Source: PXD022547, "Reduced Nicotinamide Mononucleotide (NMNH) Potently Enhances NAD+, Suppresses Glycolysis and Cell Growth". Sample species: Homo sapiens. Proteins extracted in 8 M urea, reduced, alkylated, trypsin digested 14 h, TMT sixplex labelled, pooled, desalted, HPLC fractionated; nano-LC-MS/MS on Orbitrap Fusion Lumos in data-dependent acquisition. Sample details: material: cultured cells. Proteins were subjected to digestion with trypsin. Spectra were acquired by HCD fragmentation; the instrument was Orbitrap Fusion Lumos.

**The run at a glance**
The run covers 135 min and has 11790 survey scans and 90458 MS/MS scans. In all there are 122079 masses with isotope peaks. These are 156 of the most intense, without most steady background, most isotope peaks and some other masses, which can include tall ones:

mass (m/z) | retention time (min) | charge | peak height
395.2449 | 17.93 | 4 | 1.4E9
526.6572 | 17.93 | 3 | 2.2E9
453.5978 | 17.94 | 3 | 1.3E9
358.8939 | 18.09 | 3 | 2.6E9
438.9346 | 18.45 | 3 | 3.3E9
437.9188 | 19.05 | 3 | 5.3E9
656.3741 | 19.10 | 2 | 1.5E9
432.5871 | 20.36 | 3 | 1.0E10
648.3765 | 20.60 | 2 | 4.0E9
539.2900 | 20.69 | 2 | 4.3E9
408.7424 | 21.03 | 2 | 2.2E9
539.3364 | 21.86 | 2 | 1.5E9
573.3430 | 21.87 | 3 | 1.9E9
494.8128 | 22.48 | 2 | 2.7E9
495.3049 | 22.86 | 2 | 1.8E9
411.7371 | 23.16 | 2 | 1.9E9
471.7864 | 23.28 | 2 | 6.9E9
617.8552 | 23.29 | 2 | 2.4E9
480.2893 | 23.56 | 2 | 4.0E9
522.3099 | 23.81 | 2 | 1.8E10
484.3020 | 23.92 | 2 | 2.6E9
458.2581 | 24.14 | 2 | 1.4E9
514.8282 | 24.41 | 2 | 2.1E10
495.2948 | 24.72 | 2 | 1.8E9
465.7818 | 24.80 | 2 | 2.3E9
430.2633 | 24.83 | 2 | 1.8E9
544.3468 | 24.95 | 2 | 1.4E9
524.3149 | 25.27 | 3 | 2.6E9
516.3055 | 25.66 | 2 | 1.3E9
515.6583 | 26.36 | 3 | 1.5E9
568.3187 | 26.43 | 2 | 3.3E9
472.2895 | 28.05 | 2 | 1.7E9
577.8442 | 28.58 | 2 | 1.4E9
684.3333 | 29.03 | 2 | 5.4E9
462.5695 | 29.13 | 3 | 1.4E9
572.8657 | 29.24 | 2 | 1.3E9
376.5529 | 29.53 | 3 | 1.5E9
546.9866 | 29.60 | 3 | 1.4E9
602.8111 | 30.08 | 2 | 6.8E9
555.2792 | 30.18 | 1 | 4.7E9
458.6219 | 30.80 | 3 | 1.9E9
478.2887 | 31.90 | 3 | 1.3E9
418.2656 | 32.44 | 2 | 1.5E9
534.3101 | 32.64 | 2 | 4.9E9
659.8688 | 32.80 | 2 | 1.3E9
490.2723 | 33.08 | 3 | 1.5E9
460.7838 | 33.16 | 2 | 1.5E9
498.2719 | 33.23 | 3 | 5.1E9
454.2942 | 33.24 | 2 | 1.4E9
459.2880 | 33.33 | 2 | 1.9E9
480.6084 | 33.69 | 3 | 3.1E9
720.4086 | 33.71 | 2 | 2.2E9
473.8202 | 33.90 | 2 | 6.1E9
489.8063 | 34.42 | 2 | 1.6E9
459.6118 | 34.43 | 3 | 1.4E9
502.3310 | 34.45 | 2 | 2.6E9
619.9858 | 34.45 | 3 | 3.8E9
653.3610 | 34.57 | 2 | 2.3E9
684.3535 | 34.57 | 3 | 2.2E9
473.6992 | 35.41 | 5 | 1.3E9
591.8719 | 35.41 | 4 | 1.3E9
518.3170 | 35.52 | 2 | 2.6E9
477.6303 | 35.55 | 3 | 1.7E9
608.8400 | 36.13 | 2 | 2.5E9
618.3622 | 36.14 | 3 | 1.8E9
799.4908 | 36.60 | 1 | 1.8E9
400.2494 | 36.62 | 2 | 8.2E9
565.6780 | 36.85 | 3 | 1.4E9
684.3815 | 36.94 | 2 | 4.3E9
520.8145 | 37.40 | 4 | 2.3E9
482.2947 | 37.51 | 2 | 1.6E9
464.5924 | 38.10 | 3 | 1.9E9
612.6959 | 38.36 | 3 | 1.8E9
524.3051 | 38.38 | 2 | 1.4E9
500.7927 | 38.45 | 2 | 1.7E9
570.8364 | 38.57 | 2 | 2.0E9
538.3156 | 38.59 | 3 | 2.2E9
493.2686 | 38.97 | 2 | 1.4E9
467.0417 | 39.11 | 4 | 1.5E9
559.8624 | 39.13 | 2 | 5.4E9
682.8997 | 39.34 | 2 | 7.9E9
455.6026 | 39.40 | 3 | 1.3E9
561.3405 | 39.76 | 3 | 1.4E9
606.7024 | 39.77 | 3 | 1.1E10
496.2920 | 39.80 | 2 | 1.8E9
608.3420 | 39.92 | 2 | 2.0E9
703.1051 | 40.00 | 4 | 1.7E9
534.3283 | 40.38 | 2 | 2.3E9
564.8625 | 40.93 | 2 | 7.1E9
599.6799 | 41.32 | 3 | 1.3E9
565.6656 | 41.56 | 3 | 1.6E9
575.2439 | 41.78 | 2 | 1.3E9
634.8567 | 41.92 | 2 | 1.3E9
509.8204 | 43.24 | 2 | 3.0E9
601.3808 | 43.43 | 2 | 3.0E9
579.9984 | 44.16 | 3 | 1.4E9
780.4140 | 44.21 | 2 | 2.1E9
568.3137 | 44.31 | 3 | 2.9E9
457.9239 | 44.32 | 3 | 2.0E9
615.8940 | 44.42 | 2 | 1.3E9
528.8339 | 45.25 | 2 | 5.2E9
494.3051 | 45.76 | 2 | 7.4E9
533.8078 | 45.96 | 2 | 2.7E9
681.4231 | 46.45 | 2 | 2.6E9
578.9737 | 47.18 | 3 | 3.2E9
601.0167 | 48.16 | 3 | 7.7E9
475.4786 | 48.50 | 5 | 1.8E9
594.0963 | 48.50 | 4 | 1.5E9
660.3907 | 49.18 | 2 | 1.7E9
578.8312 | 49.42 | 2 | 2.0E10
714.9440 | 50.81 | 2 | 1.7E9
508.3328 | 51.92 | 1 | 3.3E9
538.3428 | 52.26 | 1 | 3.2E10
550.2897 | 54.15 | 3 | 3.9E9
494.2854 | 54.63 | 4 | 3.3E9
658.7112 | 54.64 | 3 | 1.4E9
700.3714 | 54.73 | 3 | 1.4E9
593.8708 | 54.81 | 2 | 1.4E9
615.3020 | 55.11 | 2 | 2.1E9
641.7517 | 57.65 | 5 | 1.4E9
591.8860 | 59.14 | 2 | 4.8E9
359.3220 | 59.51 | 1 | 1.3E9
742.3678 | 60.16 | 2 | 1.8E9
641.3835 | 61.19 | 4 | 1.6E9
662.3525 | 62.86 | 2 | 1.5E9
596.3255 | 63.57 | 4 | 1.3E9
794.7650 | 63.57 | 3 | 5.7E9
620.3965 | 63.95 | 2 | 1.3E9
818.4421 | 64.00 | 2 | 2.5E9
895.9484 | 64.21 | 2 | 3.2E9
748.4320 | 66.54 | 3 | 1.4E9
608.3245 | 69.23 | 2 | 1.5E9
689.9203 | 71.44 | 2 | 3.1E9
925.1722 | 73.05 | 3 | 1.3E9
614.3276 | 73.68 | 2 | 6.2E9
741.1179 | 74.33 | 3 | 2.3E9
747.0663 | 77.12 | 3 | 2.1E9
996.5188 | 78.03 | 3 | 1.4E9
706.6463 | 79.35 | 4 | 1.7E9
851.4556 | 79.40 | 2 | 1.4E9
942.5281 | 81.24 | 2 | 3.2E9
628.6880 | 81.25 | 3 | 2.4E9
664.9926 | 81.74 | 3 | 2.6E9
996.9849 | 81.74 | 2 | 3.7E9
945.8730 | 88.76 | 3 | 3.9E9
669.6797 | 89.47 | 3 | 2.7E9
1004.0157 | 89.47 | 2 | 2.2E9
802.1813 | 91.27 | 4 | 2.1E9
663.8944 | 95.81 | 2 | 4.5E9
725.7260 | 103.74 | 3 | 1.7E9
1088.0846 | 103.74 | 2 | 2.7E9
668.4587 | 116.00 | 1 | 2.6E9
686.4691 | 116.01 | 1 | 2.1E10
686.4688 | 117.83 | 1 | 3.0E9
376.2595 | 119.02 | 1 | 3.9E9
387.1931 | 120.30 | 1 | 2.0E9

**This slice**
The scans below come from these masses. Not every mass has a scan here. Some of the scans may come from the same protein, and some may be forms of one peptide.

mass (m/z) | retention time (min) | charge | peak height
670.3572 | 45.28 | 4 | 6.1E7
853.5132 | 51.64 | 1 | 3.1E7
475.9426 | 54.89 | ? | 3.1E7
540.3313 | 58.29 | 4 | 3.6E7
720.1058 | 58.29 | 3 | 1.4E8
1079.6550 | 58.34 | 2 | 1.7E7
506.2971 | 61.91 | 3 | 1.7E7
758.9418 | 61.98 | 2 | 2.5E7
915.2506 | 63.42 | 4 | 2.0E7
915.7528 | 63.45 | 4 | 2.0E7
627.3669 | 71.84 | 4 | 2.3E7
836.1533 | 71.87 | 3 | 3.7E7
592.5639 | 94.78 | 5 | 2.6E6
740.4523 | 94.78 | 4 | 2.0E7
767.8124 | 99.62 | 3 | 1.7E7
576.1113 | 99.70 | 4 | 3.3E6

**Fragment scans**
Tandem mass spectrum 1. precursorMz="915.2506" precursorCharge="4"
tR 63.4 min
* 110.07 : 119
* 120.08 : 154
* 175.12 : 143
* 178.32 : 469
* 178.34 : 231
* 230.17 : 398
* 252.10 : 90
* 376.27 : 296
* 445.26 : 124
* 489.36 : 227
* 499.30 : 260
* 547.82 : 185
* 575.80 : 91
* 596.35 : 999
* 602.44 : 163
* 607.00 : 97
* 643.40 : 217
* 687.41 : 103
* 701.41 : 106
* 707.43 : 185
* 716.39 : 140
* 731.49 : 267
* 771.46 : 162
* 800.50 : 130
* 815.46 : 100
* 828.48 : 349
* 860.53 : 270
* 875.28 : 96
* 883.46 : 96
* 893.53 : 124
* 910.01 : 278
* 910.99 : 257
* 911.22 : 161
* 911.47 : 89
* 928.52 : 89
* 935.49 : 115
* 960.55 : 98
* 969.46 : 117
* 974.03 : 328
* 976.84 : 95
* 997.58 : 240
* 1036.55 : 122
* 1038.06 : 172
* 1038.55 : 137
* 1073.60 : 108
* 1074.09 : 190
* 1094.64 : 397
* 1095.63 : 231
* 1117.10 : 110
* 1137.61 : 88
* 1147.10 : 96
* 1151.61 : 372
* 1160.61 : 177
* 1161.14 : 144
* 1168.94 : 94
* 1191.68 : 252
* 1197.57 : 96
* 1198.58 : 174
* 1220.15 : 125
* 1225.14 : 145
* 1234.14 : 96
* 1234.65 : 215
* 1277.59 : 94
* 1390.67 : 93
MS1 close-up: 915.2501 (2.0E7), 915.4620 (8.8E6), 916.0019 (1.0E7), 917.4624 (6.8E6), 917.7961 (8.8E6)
Annotated peaks: 376.27 is y1+ +K[TMT6plex]; 489.36 is y2+ +L; 602.44 is y3+ +L; 731.49 is y4+ +E; 860.53 is y5+ +E; 997.58 is y6+ +H; 499.30 is y6++; 1094.64 is y7+ +P; 547.82 is y7++; 1191.68 is y8+ +P; 596.35 is y8++; 445.26 is b2+ +[TMT6plex]-SQ; 928.52 is b6+; 643.40 is b7++ +K[TMT6plex]; 707.43 is b8++ +Q; 771.46 is b9++ +Q; 828.48 is b10++ +N; 910.01 is b11++ +Y; 974.03 is b12++ +Q; 1038.06 is b13++ +Q; 1117.10 is b15++ +AS; 1160.61 is b16++ +S; 1234.14 is b17++ +F; 1151.61 is b16-H2O++; 1225.14 is b17-H2O++; 910.99 is precursor-NH3++++; 110.07 is imm(H); 120.08 is imm(F); 230.17 is tag ion; 1234.65 is b17++ isotope
First choice: [TMT6plex]-SQIEQLK[TMT6plex]QQNYQQASSFPPHEELLK[TMT6plex] (confidence 99%)

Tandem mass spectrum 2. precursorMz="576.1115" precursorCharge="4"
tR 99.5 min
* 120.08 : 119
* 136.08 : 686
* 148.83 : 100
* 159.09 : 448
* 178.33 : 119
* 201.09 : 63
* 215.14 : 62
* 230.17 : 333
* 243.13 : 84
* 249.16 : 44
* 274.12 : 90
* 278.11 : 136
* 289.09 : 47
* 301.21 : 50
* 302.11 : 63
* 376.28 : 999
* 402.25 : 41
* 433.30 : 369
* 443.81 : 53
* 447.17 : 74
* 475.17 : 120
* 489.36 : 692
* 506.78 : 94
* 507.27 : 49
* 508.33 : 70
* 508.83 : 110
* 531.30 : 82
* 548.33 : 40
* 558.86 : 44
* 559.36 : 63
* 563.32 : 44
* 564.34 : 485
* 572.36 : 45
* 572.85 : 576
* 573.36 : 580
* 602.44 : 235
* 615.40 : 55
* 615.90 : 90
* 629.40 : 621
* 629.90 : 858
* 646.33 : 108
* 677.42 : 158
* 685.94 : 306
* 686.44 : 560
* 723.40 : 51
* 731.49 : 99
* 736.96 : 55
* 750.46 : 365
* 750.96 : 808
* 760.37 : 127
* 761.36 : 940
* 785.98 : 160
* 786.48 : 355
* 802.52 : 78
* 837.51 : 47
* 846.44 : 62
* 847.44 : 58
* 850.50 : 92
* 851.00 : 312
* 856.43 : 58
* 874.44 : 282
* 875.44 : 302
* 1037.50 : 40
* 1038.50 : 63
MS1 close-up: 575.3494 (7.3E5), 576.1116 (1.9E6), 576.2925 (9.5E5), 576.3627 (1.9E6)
Annotated peaks: 376.28 is y1+ +K[TMT6plex]; 489.36 is y2+ +L; 602.44 is y3+ +L; 731.49 is y4+ +E; 802.52 is y5+ +A; 443.81 is b4++; 508.33 is b5++ +E; 572.85 is b6++ +E; 629.40 is b7++ +L; 685.94 is b8++ +L; 750.46 is b9++ +E; 785.98 is b10++ +A; 850.50 is b11++ +E; 564.34 is b6-NH3++; 677.42 is b8-NH3++; 230.17 is tag ion; 573.36 is b6++ isotope; 629.90 is b7++ isotope
First choice: [TMT6plex]-IK[TMT6plex]SVEELLEAELLK[TMT6plex] (confidence 99%)

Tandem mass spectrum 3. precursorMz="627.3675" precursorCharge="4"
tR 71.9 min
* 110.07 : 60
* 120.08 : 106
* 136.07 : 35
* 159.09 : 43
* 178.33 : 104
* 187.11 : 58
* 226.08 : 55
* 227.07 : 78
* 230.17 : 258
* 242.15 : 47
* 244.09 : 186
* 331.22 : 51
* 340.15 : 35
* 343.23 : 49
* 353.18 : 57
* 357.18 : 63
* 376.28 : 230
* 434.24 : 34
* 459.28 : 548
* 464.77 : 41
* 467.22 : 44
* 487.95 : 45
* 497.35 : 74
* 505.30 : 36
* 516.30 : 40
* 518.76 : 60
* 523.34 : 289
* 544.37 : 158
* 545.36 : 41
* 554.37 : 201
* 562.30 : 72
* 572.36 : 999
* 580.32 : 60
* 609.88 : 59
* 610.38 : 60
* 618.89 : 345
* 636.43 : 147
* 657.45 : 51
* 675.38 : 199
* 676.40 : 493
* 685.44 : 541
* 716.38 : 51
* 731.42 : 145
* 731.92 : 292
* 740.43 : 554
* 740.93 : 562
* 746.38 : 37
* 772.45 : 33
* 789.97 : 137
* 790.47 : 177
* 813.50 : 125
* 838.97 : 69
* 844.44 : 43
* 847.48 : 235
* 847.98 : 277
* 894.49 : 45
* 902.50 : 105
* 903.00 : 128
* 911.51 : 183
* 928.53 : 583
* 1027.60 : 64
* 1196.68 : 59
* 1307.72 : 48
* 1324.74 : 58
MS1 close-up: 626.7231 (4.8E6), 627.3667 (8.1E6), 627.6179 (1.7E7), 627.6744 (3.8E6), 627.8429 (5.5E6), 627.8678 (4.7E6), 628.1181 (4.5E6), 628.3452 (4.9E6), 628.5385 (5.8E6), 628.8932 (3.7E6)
Annotated peaks: 376.28 is y1+ +K[TMT6plex]; 523.34 is y2+ +F; 636.43 is y3+ +L; 497.35 is y4++ +K[TMT6plex]; 554.37 is y5++ +N; 618.89 is y6++ +E; 676.40 is y7++ +D; 740.43 is y8++ +Q; 789.97 is y9++ +V; 847.48 is y10++ +D; 911.51 is y11++ +Q; 331.22 is b1+ +[TMT6plex]-T; 459.28 is b2+ +Q; 572.36 is b3+ +L; 685.44 is b4+ +L; 813.50 is b5+ +Q; 928.53 is b6+ +D; 1027.60 is b7+ +V; 609.88 is y6-H2O++; 731.42 is y8-H2O++; 731.92 is y8-NH3++; 838.97 is y10-NH3++; 902.50 is y11-H2O++; 903.00 is y11-NH3++; 544.37 is a3+; 657.45 is a4+; 242.15 is int. QL; 244.09 is int. QD; 357.18 is int. LQD; 716.38 is int. DENK[TMT6plex]; 120.08 is imm(F); 230.17 is tag ion; 610.38 is y6-H2O++ isotope; 740.93 is y8++ isotope; 790.47 is y9++ isotope; 847.98 is y10++ isotope
First choice: [TMT6plex]-TQLLQDVQDENK[TMT6plex]LFK[TMT6plex] (confidence 99%)

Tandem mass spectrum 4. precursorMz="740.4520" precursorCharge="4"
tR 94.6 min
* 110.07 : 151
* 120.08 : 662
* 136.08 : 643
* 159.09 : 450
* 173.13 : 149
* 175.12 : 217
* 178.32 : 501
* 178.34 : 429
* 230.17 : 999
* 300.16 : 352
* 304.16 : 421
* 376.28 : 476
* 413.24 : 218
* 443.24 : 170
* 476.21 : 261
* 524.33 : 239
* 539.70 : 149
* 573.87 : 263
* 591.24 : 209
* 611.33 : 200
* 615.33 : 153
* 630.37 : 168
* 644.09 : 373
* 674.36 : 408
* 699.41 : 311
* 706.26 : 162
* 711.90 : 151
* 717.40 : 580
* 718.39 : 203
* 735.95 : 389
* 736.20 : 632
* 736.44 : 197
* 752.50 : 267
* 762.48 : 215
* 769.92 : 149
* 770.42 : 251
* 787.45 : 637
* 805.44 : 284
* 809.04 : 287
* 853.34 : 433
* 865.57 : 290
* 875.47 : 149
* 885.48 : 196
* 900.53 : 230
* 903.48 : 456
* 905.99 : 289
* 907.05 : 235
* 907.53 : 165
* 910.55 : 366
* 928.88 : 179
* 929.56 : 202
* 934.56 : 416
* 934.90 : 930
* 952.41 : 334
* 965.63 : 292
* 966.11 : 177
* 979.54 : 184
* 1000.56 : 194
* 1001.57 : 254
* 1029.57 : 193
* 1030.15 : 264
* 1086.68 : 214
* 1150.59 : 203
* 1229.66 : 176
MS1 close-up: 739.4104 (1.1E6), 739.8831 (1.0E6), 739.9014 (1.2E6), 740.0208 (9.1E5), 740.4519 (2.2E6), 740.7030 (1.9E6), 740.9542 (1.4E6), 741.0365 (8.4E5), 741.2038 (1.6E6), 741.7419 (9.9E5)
Annotated peaks: 376.28 is y1+ +K[TMT6plex]; 524.33 is y5++; 573.87 is y6++ +V; 752.50 is y7++ +K[TMT6plex]; 809.04 is y8++ +L; 539.70 is y8+++; 865.57 is y9++ +L; 965.63 is y11++ +AE; 644.09 is y11+++; 1030.15 is y12++ +E; 1086.68 is y13++ +L; 762.48 is y14+++ +L; 674.36 is b4+; 787.45 is b5+ +L; 900.53 is b6+ +L; 1029.57 is b7+ +E; 1229.66 is b9+ +AE; 907.05 is b12++ +LLK[TMT6plex]; 735.95 is precursor-H2O++++; 736.20 is precursor-NH3++++; 230.17 is tag ion
First choice: [TMT6plex]-SVEELLEAELLK[TMT6plex]VANK[TMT6plex]EK[TMT6plex] (confidence 99%)

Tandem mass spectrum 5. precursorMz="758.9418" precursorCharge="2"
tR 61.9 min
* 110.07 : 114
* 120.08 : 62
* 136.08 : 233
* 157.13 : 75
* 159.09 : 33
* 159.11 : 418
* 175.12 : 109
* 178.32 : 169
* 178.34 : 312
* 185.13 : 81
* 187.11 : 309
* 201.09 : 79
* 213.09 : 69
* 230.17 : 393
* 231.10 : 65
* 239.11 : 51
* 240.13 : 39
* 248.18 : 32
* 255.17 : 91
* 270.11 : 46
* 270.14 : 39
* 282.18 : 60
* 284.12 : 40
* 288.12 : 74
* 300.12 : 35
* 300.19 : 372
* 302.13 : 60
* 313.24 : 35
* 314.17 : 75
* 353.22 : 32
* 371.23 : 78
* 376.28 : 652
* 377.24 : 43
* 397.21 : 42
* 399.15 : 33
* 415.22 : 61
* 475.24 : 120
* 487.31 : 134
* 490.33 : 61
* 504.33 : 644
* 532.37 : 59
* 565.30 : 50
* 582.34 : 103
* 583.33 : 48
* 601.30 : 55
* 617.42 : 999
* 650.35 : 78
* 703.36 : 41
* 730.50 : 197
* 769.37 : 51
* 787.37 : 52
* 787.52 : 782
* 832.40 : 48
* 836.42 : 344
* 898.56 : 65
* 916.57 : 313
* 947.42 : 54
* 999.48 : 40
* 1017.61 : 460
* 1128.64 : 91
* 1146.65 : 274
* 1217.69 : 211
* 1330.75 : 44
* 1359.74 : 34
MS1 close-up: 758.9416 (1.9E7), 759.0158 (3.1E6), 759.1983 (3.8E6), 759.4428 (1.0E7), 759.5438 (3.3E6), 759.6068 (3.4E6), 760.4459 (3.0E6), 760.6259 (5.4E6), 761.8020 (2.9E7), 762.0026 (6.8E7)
Annotated peaks: 376.28 is y1+ +K[TMT6plex]; 504.33 is y2+ +Q; 617.42 is y3+ +L; 730.50 is y4+ +I; 787.52 is y5+ +G; 916.57 is y6+ +E; 1017.61 is y7+ +T; 1146.65 is y8+ +E; 1217.69 is y9+ +A; 187.11 is b2+ +SV; 300.19 is b3+ +L; 371.23 is b4+ +A; 487.31 is y2-NH3+; 898.56 is y6-H2O+; 1128.64 is y8-H2O+; 282.18 is b3-H2O+; 353.22 is b4-H2O+; 769.37 is b8-H2O+; 159.11 is a2+; 157.13 is int. LA-CO; 185.13 is int. LA; 201.09 is int. AE; 213.09 is int. ET-H2O; 231.10 is int. ET; 270.11 is int. TEG-H2O; 284.12 is int. AET-H2O; 288.12 is int. TEG; 302.13 is int. AET; 314.17 is int. LAE; 415.22 is int. LAET; 230.17 is tag ion
First choice: SVLAETEGILQK[TMT6plex] (confidence 99%)

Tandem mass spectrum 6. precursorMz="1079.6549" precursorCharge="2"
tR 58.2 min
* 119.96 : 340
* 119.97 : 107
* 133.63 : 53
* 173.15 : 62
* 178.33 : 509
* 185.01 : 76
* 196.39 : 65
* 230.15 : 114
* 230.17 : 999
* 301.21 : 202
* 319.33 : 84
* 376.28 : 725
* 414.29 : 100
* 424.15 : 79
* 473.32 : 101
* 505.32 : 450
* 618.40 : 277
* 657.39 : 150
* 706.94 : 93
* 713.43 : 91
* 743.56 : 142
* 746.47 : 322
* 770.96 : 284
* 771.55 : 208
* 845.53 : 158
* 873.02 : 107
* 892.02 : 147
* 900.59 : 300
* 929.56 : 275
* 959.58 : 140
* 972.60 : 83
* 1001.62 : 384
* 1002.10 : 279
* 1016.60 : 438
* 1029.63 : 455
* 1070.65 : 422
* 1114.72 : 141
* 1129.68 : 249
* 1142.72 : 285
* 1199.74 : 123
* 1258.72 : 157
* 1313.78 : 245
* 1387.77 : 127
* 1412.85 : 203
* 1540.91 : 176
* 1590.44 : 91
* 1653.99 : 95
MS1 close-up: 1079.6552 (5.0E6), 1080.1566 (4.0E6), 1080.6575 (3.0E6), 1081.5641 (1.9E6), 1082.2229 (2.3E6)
Annotated peaks: 376.28 is y1+ +K[TMT6plex]; 505.32 is y2+ +E; 618.40 is y3+ +L; 746.47 is y4+ +Q; 845.53 is y5+ +V; 959.58 is y6+ +N; 1016.60 is y7+ +G; 1129.68 is y8+ +I; 1258.72 is y9+ +E; 1387.77 is y10+ +E; 873.02 is y11++ +K[TMT6plex]; 929.56 is y12++ +L; 301.21 is b1+ +[TMT6plex]-A; 414.29 is b2+ +L; 771.55 is b3+ +K[TMT6plex]; 900.59 is b4+ +E; 1029.63 is b5+ +E; 1142.72 is b6+ +I; 1199.74 is b7+ +G; 1313.78 is b8+ +N; 657.39 is b8++; 1412.85 is b9+ +V; 1540.91 is b10+ +Q; 770.96 is b10++; 1653.99 is b11+ +L; 892.02 is b12++ +E; 743.56 is a3+; 1114.72 is a6+; 1070.65 is precursor-H2O++; 230.17 is tag ion
First choice: [TMT6plex]-ALK[TMT6plex]EEIGNVQLEK[TMT6plex] (confidence 99%)

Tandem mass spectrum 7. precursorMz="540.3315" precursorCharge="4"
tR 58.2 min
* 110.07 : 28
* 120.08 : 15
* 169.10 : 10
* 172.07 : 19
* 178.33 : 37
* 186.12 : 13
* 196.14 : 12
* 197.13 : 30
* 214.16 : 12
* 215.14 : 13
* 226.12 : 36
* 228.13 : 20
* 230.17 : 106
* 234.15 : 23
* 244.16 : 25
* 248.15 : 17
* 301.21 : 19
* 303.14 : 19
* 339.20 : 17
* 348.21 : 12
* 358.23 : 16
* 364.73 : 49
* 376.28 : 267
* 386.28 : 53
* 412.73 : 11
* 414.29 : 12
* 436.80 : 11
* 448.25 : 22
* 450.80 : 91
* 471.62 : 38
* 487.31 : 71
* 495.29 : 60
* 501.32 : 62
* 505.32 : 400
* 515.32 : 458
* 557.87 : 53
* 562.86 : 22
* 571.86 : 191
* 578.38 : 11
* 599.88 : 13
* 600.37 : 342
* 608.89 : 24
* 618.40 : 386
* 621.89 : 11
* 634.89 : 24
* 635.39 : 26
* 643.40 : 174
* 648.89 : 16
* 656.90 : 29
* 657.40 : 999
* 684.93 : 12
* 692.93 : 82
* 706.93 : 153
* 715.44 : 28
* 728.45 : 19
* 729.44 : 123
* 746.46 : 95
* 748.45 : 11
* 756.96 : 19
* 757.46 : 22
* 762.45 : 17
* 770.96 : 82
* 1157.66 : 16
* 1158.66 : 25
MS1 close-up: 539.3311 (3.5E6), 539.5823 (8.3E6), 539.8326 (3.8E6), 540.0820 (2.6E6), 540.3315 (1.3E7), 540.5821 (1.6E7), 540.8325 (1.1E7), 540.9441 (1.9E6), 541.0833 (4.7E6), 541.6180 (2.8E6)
Same neutral mass as scan 6, at another charge and at about the same time. Recurring here: that scan's b1+, b2+, b8++, b10++, y1+, y2+, y3+ and y4+.
Annotated peaks: 376.28 is y1+ +K[TMT6plex]; 505.32 is y2+ +E; 618.40 is y3+ +L; 746.46 is y4+ +Q; 301.21 is b1+ +[TMT6plex]-A; 414.29 is b2+ +L; 386.28 is b3++ +K[TMT6plex]; 450.80 is b4++ +E; 515.32 is b5++ +E; 571.86 is b6++ +I; 600.37 is b7++ +G; 657.40 is b8++ +N; 706.93 is b9++ +V; 770.96 is b10++ +Q; 487.31 is y2-H2O+; 244.16 is y2-H2O++; 728.45 is y4-H2O+; 729.44 is y4-NH3+; 364.73 is y4-H2O++; 562.86 is b6-H2O++; 648.89 is b8-NH3++; 762.45 is b10-NH3++; 172.07 is int. GN; 228.13 is int. VQ; 230.17 is tag ion
First choice: [TMT6plex]-ALK[TMT6plex]EEIGNVQLEK[TMT6plex] (confidence 99%)

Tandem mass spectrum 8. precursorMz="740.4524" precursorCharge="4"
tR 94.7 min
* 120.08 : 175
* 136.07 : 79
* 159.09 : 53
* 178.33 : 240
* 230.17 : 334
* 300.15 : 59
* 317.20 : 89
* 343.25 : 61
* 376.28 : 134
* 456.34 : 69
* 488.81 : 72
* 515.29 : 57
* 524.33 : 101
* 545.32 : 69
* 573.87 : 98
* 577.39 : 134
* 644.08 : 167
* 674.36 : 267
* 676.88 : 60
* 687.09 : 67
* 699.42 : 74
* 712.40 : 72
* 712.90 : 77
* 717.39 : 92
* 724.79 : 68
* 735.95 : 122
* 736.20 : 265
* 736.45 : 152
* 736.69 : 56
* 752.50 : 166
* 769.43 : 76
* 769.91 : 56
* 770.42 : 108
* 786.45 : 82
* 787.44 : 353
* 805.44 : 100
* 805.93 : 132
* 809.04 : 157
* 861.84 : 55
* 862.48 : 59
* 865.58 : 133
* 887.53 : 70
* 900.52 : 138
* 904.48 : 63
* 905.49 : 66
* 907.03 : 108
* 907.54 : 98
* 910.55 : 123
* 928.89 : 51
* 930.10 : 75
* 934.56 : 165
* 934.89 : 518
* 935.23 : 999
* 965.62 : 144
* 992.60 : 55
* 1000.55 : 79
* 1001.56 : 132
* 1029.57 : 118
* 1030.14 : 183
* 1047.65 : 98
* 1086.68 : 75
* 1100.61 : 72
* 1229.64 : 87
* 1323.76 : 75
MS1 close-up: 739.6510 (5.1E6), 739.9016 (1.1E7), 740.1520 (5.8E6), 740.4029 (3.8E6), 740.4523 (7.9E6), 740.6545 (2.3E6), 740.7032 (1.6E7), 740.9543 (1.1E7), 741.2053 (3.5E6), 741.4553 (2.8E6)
The same precursor as scan 4 and at about the same time. Recurring here: scan 4's y6++, y7++, y8++, y9++, y11++, y11+++, y12++ and y13++.
Annotated peaks: 376.28 is y1+ +K[TMT6plex]; 488.81 is y4++ +NK[TMT6plex]E; 1047.65 is y5+ +A; 524.33 is y5++; 573.87 is y6++ +V; 752.50 is y7++ +K[TMT6plex]; 809.04 is y8++ +L; 865.58 is y9++ +L; 577.39 is y9+++; 930.10 is y10++ +E; 965.62 is y11++ +A; 644.08 is y11+++; 1030.14 is y12++ +E; 687.09 is y12+++; 1086.68 is y13++ +L; 724.79 is y13+++; 317.20 is b1+ +[TMT6plex]-S; 545.32 is b3+ +VE; 674.36 is b4+ +E; 787.44 is b5+ +L; 900.52 is b6+ +L; 1029.57 is b7+ +E; 1100.61 is b8+ +A; 1229.64 is b9+ +E; 861.84 is b17+++; 769.43 is b5-H2O+; 735.95 is precursor-H2O++++; 736.20 is precursor-NH3++++; 230.17 is tag ion; 736.45 is precursor-NH3++++ isotope; 736.69 is precursor-NH3++++ 2nd isotope
First choice: [TMT6plex]-SVEELLEAELLK[TMT6plex]VANK[TMT6plex]EK[TMT6plex] (confidence 99%)

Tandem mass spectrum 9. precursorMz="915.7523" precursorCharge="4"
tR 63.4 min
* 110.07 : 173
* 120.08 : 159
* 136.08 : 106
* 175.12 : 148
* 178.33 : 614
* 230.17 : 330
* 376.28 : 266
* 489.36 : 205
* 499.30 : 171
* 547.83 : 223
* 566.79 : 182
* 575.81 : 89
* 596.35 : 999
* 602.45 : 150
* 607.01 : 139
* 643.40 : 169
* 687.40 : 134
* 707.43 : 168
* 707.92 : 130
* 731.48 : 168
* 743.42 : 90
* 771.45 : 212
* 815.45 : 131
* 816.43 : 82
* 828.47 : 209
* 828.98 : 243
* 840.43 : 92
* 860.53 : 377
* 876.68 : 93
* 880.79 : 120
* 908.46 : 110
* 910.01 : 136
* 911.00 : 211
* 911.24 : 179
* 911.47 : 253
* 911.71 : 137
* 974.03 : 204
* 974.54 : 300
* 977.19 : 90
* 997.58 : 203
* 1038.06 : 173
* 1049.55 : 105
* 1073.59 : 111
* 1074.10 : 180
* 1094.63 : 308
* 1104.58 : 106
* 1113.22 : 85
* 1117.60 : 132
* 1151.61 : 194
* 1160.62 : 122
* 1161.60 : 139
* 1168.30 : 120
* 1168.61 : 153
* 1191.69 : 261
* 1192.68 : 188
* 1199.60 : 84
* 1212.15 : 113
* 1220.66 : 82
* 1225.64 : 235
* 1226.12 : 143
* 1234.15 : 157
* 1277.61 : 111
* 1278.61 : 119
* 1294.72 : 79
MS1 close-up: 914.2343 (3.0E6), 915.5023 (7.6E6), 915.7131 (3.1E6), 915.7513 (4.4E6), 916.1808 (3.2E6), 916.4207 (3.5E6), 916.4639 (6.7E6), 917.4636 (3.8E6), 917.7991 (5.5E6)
Annotated peaks: 376.28 is y1+ +K[TMT6plex]; 489.36 is y2+ +L; 602.45 is y3+ +L; 731.48 is y4+ +E; 860.53 is y5+ +E; 997.58 is y6+ +H; 499.30 is y6++; 1094.63 is y7+ +P; 547.83 is y7++; 1191.69 is y8+ +P; 596.35 is y8++; 687.40 is b4+; 815.45 is b5+ +Q; 643.40 is b7++ +LK[TMT6plex]; 707.43 is b8++ +Q; 771.45 is b9++ +Q; 828.47 is b10++ +N; 910.01 is b11++ +Y; 974.03 is b12++ +Q; 1038.06 is b13++ +Q; 1073.59 is b14++ +A; 1160.62 is b16++ +SS; 1234.15 is b17++ +F; 1151.61 is b16-H2O++; 1225.64 is b17-NH3++; 911.00 is precursor-NH3++++; 110.07 is imm(H); 120.08 is imm(F); 136.08 is imm(Y); 230.17 is tag ion; 828.98 is b10++ isotope; 974.54 is b12++ isotope; 1074.10 is b14++ isotope
First choice: [TMT6plex]-SQIEQLK[TMT6plex]QQNYQQASSFPPHEELLK[TMT6plex] isolated at M+2 (confidence 99%)

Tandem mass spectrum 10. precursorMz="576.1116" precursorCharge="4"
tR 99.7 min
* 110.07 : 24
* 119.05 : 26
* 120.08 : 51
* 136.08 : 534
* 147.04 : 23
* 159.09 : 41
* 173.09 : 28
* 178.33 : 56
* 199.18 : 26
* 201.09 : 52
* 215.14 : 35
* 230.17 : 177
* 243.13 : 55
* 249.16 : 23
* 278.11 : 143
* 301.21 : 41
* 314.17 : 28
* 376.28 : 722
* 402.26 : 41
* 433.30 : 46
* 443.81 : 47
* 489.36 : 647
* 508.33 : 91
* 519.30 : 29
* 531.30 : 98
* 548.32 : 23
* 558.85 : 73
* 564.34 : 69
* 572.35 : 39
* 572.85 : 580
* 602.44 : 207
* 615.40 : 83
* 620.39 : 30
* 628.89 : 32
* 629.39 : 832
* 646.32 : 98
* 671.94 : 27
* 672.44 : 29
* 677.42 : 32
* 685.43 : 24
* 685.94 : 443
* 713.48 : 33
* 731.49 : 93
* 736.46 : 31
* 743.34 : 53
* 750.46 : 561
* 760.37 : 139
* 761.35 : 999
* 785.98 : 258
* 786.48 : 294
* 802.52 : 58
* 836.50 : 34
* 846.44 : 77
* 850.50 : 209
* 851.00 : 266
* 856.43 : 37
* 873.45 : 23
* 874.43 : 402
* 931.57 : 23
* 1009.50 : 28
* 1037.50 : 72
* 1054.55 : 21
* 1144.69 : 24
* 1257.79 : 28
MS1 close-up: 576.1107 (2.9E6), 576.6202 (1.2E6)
Same precursor as scan 2 and at about the same time. The peaks in common include that scan's b9++, b10++, b11++, y1+, y2+, y3+, y4+ and y5+.
Annotated peaks: 376.28 is y1+ +K[TMT6plex]; 489.36 is y2+ +L; 602.44 is y3+ +L; 731.49 is y4+ +E; 802.52 is y5+ +A; 931.57 is y6+ +E; 443.81 is b4++; 508.33 is b5++ +E; 1144.69 is b6+ +E; 572.85 is b6++; 1257.79 is b7+ +L; 629.39 is b7++; 685.94 is b8++ +L; 750.46 is b9++ +E; 785.98 is b10++ +A; 850.50 is b11++ +E; 713.48 is y4-H2O+; 564.34 is b6-NH3++; 620.39 is b7-H2O++; 677.42 is b8-NH3++; 173.09 is int. EA-CO; 201.09 is int. EA; 215.14 is int. EL-CO; 243.13 is int. EL; 314.17 is int. LEA; 230.17 is tag ion; 786.48 is b10++ isotope; 851.00 is b11++ isotope
First choice: [TMT6plex]-IK[TMT6plex]SVEELLEAELLK[TMT6plex] (confidence 99%)

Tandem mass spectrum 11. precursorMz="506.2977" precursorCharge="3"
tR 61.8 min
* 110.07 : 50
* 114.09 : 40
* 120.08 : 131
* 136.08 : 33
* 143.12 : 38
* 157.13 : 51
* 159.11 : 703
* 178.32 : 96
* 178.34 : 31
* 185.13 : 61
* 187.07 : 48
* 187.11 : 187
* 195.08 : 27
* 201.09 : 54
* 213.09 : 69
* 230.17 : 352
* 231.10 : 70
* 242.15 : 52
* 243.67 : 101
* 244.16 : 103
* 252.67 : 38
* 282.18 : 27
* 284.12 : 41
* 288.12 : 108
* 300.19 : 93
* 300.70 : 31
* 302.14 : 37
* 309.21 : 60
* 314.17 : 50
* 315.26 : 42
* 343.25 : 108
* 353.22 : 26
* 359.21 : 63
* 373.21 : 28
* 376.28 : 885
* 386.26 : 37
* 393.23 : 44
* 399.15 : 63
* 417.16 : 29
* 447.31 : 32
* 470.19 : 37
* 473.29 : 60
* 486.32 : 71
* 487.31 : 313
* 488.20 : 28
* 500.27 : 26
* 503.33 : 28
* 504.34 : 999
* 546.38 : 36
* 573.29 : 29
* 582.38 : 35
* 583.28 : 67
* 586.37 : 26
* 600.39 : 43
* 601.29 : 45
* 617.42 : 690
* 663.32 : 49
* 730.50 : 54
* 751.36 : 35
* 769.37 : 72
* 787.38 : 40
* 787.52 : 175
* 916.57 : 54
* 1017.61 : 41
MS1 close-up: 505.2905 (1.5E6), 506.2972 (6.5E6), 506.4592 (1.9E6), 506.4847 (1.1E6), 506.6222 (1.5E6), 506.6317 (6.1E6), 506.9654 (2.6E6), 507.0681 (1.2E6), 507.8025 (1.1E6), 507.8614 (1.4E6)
Same neutral mass as scan 5, in a different charge state and at about the same time. The peaks in common include scan 5's b3+, y1+, y2+, y3+, y4+, y5+, y6+ and y7+.
Annotated peaks: 376.28 is y1+ +K[TMT6plex]; 504.34 is y2+ +Q; 252.67 is y2++; 617.42 is y3+ +L; 309.21 is y3++; 730.50 is y4+ +I; 787.52 is y5+ +G; 916.57 is y6+ +E; 1017.61 is y7+ +T; 187.11 is b2+ +SV; 300.19 is b3+ +L; 500.27 is b5+ +AE; 787.38 is b8+ +TEG; 486.32 is y2-H2O+; 487.31 is y2-NH3+; 244.16 is y2-NH3++; 600.39 is y3-NH3+; 300.70 is y3-NH3++; 282.18 is b3-H2O+; 353.22 is b4-H2O+; 769.37 is b8-H2O+; 159.11 is a2+; 157.13 is int. LA-CO; 185.13 is int. LA; 187.07 is int. EG; 201.09 is int. AE; 213.09 is int. ET-H2O; 231.10 is int. ET; 242.15 is int. LQ; 284.12 is int. AET-H2O; 288.12 is int. TEG; 302.14 is int. AET; 314.17 is int. LAE; 417.16 is int. ETEG; 230.17 is tag ion
First choice: SVLAETEGILQK[TMT6plex] (confidence 99%)

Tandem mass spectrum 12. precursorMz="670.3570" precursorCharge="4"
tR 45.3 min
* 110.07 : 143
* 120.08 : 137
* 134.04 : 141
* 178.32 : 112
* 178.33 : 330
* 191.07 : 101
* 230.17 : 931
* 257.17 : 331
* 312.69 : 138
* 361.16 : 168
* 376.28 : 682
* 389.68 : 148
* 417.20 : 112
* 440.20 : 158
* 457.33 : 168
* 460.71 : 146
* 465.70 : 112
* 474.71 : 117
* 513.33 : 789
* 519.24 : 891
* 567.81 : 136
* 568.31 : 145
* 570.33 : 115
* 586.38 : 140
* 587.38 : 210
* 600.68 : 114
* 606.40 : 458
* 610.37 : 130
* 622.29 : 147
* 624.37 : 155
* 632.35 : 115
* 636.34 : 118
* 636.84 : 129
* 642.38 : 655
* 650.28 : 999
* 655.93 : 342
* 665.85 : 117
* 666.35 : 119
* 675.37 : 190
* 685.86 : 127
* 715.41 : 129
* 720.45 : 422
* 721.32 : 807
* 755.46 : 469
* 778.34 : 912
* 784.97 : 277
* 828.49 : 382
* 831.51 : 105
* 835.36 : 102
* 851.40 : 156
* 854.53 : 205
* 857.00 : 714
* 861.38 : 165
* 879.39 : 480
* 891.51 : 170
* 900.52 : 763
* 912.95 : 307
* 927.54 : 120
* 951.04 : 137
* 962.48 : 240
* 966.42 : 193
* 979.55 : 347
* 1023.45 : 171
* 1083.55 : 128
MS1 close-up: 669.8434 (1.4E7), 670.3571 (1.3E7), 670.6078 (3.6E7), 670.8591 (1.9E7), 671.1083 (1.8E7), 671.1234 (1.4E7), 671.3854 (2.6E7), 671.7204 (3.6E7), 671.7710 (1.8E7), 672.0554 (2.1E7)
Annotated peaks: 376.28 is y1+ +K[TMT6plex]; 513.33 is y2+ +H; 257.17 is y2++; 642.38 is y3+ +E; 755.46 is y4+ +L; 854.53 is y5+ +V; 606.40 is y6++ +K[TMT6plex]; 655.93 is y7++ +V; 720.45 is y8++ +E; 784.97 is y9++ +E; 828.49 is y10++ +S; 857.00 is y11++ +G; 900.52 is y12++ +S; 600.68 is y12+++; 951.04 is y13++ +T; 979.55 is y14++ +G; 519.24 is b2+ +[TMT6plex]-EC[Carbamidomethyl]; 650.28 is b3+ +M; 721.32 is b4+ +A; 778.34 is b5+ +G; 879.39 is b6+ +T; 966.42 is b7+ +S; 1023.45 is b8+ +G; 912.95 is b13++; 962.48 is b14++ +V; 1083.55 is b16++ +LE; 624.37 is y3-H2O+; 312.69 is y3-H2O++; 891.51 is y12-H2O++; 861.38 is b6-H2O+; 622.29 is a3+; 851.40 is a6+; 665.85 is precursor-H2O++++; 457.33 is int. VK[TMT6plex]; 586.38 is int. EVK[TMT6plex]; 110.07 is imm(H); 230.17 is tag ion
First choice: [TMT6plex]-EC[Carbamidomethyl]MAGTSGSEEVK[TMT6plex]VLEHK[TMT6plex] (confidence 99%)

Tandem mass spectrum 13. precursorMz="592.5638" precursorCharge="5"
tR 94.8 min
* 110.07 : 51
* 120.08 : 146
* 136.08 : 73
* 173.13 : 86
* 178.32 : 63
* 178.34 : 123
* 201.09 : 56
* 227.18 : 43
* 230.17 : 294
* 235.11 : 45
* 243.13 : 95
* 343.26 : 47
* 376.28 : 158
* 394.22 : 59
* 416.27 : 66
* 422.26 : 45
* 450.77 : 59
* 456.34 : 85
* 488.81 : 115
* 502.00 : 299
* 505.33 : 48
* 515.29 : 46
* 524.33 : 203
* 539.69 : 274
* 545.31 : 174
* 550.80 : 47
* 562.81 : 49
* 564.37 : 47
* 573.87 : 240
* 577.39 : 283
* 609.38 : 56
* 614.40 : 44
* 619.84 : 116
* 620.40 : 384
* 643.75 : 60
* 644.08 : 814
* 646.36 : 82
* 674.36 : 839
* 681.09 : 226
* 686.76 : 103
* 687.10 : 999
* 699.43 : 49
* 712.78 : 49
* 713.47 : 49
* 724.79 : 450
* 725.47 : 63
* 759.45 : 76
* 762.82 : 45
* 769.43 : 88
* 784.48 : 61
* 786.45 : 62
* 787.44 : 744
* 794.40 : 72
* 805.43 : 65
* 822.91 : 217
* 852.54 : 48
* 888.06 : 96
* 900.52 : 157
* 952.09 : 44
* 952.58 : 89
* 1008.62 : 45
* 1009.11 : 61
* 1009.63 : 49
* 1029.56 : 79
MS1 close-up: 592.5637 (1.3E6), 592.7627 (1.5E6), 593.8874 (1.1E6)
The same neutral mass as scan 8, at another charge and at about the same time. Recurring here: that scan's y1+, y4++, y5++, y6++, y9+++, y11+++, y12+++ and y13+++.
Annotated peaks: 376.28 is y1+ +K[TMT6plex]; 488.81 is y4++ +NK[TMT6plex]E; 524.33 is y5++ +A; 573.87 is y6++ +V; 502.00 is y7+++ +K[TMT6plex]; 539.69 is y8+++ +L; 577.39 is y9+++ +L; 620.40 is y10+++ +E; 644.08 is y11+++ +A; 687.10 is y12+++ +E; 724.79 is y13+++ +L; 416.27 is b2+ +[TMT6plex]-SV; 545.31 is b3+ +E; 674.36 is b4+ +E; 787.44 is b5+ +L; 900.52 is b6+ +L; 1029.56 is b7+ +E; 769.43 is b5-H2O+; 646.36 is a4+; 759.45 is a5+; 201.09 is int. EA; 227.18 is int. LL; 243.13 is int. EL; 230.17 is tag ion
First choice: [TMT6plex]-SVEELLEAELLK[TMT6plex]VANK[TMT6plex]EK[TMT6plex] (confidence 99%)

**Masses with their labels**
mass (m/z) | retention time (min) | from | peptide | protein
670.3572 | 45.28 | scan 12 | [TMT6plex]-EC[Carbamidomethyl]MAGTSGSEEVK[TMT6plex]VLEHK[TMT6plex] | KTN1
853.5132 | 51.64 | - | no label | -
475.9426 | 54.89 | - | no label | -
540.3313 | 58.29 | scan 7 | [TMT6plex]-ALK[TMT6plex]EEIGNVQLEK[TMT6plex] | KTN1
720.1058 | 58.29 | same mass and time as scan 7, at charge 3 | [TMT6plex]-ALK[TMT6plex]EEIGNVQLEK[TMT6plex] | KTN1
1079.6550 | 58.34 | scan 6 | [TMT6plex]-ALK[TMT6plex]EEIGNVQLEK[TMT6plex] | KTN1
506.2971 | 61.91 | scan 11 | SVLAETEGILQK[TMT6plex] | KTN1
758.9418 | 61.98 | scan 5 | SVLAETEGILQK[TMT6plex] | KTN1
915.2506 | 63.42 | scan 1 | [TMT6plex]-SQIEQLK[TMT6plex]QQNYQQASSFPPHEELLK[TMT6plex] | KTN1
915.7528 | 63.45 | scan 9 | [TMT6plex]-SQIEQLK[TMT6plex]QQNYQQASSFPPHEELLK[TMT6plex] isolated at M+2 | KTN1
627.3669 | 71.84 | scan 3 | [TMT6plex]-TQLLQDVQDENK[TMT6plex]LFK[TMT6plex] | KTN1
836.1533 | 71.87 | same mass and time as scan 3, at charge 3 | [TMT6plex]-TQLLQDVQDENK[TMT6plex]LFK[TMT6plex] | KTN1
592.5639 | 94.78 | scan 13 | [TMT6plex]-SVEELLEAELLK[TMT6plex]VANK[TMT6plex]EK[TMT6plex] | KTN1
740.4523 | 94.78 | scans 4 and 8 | [TMT6plex]-SVEELLEAELLK[TMT6plex]VANK[TMT6plex]EK[TMT6plex] | KTN1
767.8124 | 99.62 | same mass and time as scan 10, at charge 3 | [TMT6plex]-IK[TMT6plex]SVEELLEAELLK[TMT6plex] | KTN1
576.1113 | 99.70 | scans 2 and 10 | [TMT6plex]-IK[TMT6plex]SVEELLEAELLK[TMT6plex] | KTN1

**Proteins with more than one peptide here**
- Scans 1, 2, 3, 4, 5, 6, 7, 8, 9, 10, 11, 12 and 13: 7 peptides of Kinectin (KTN1, Q86UP2). These scans cover residues 810-829, 840-852, 960-999, 1104-1121 and 1141-1152 of its 1357 residues.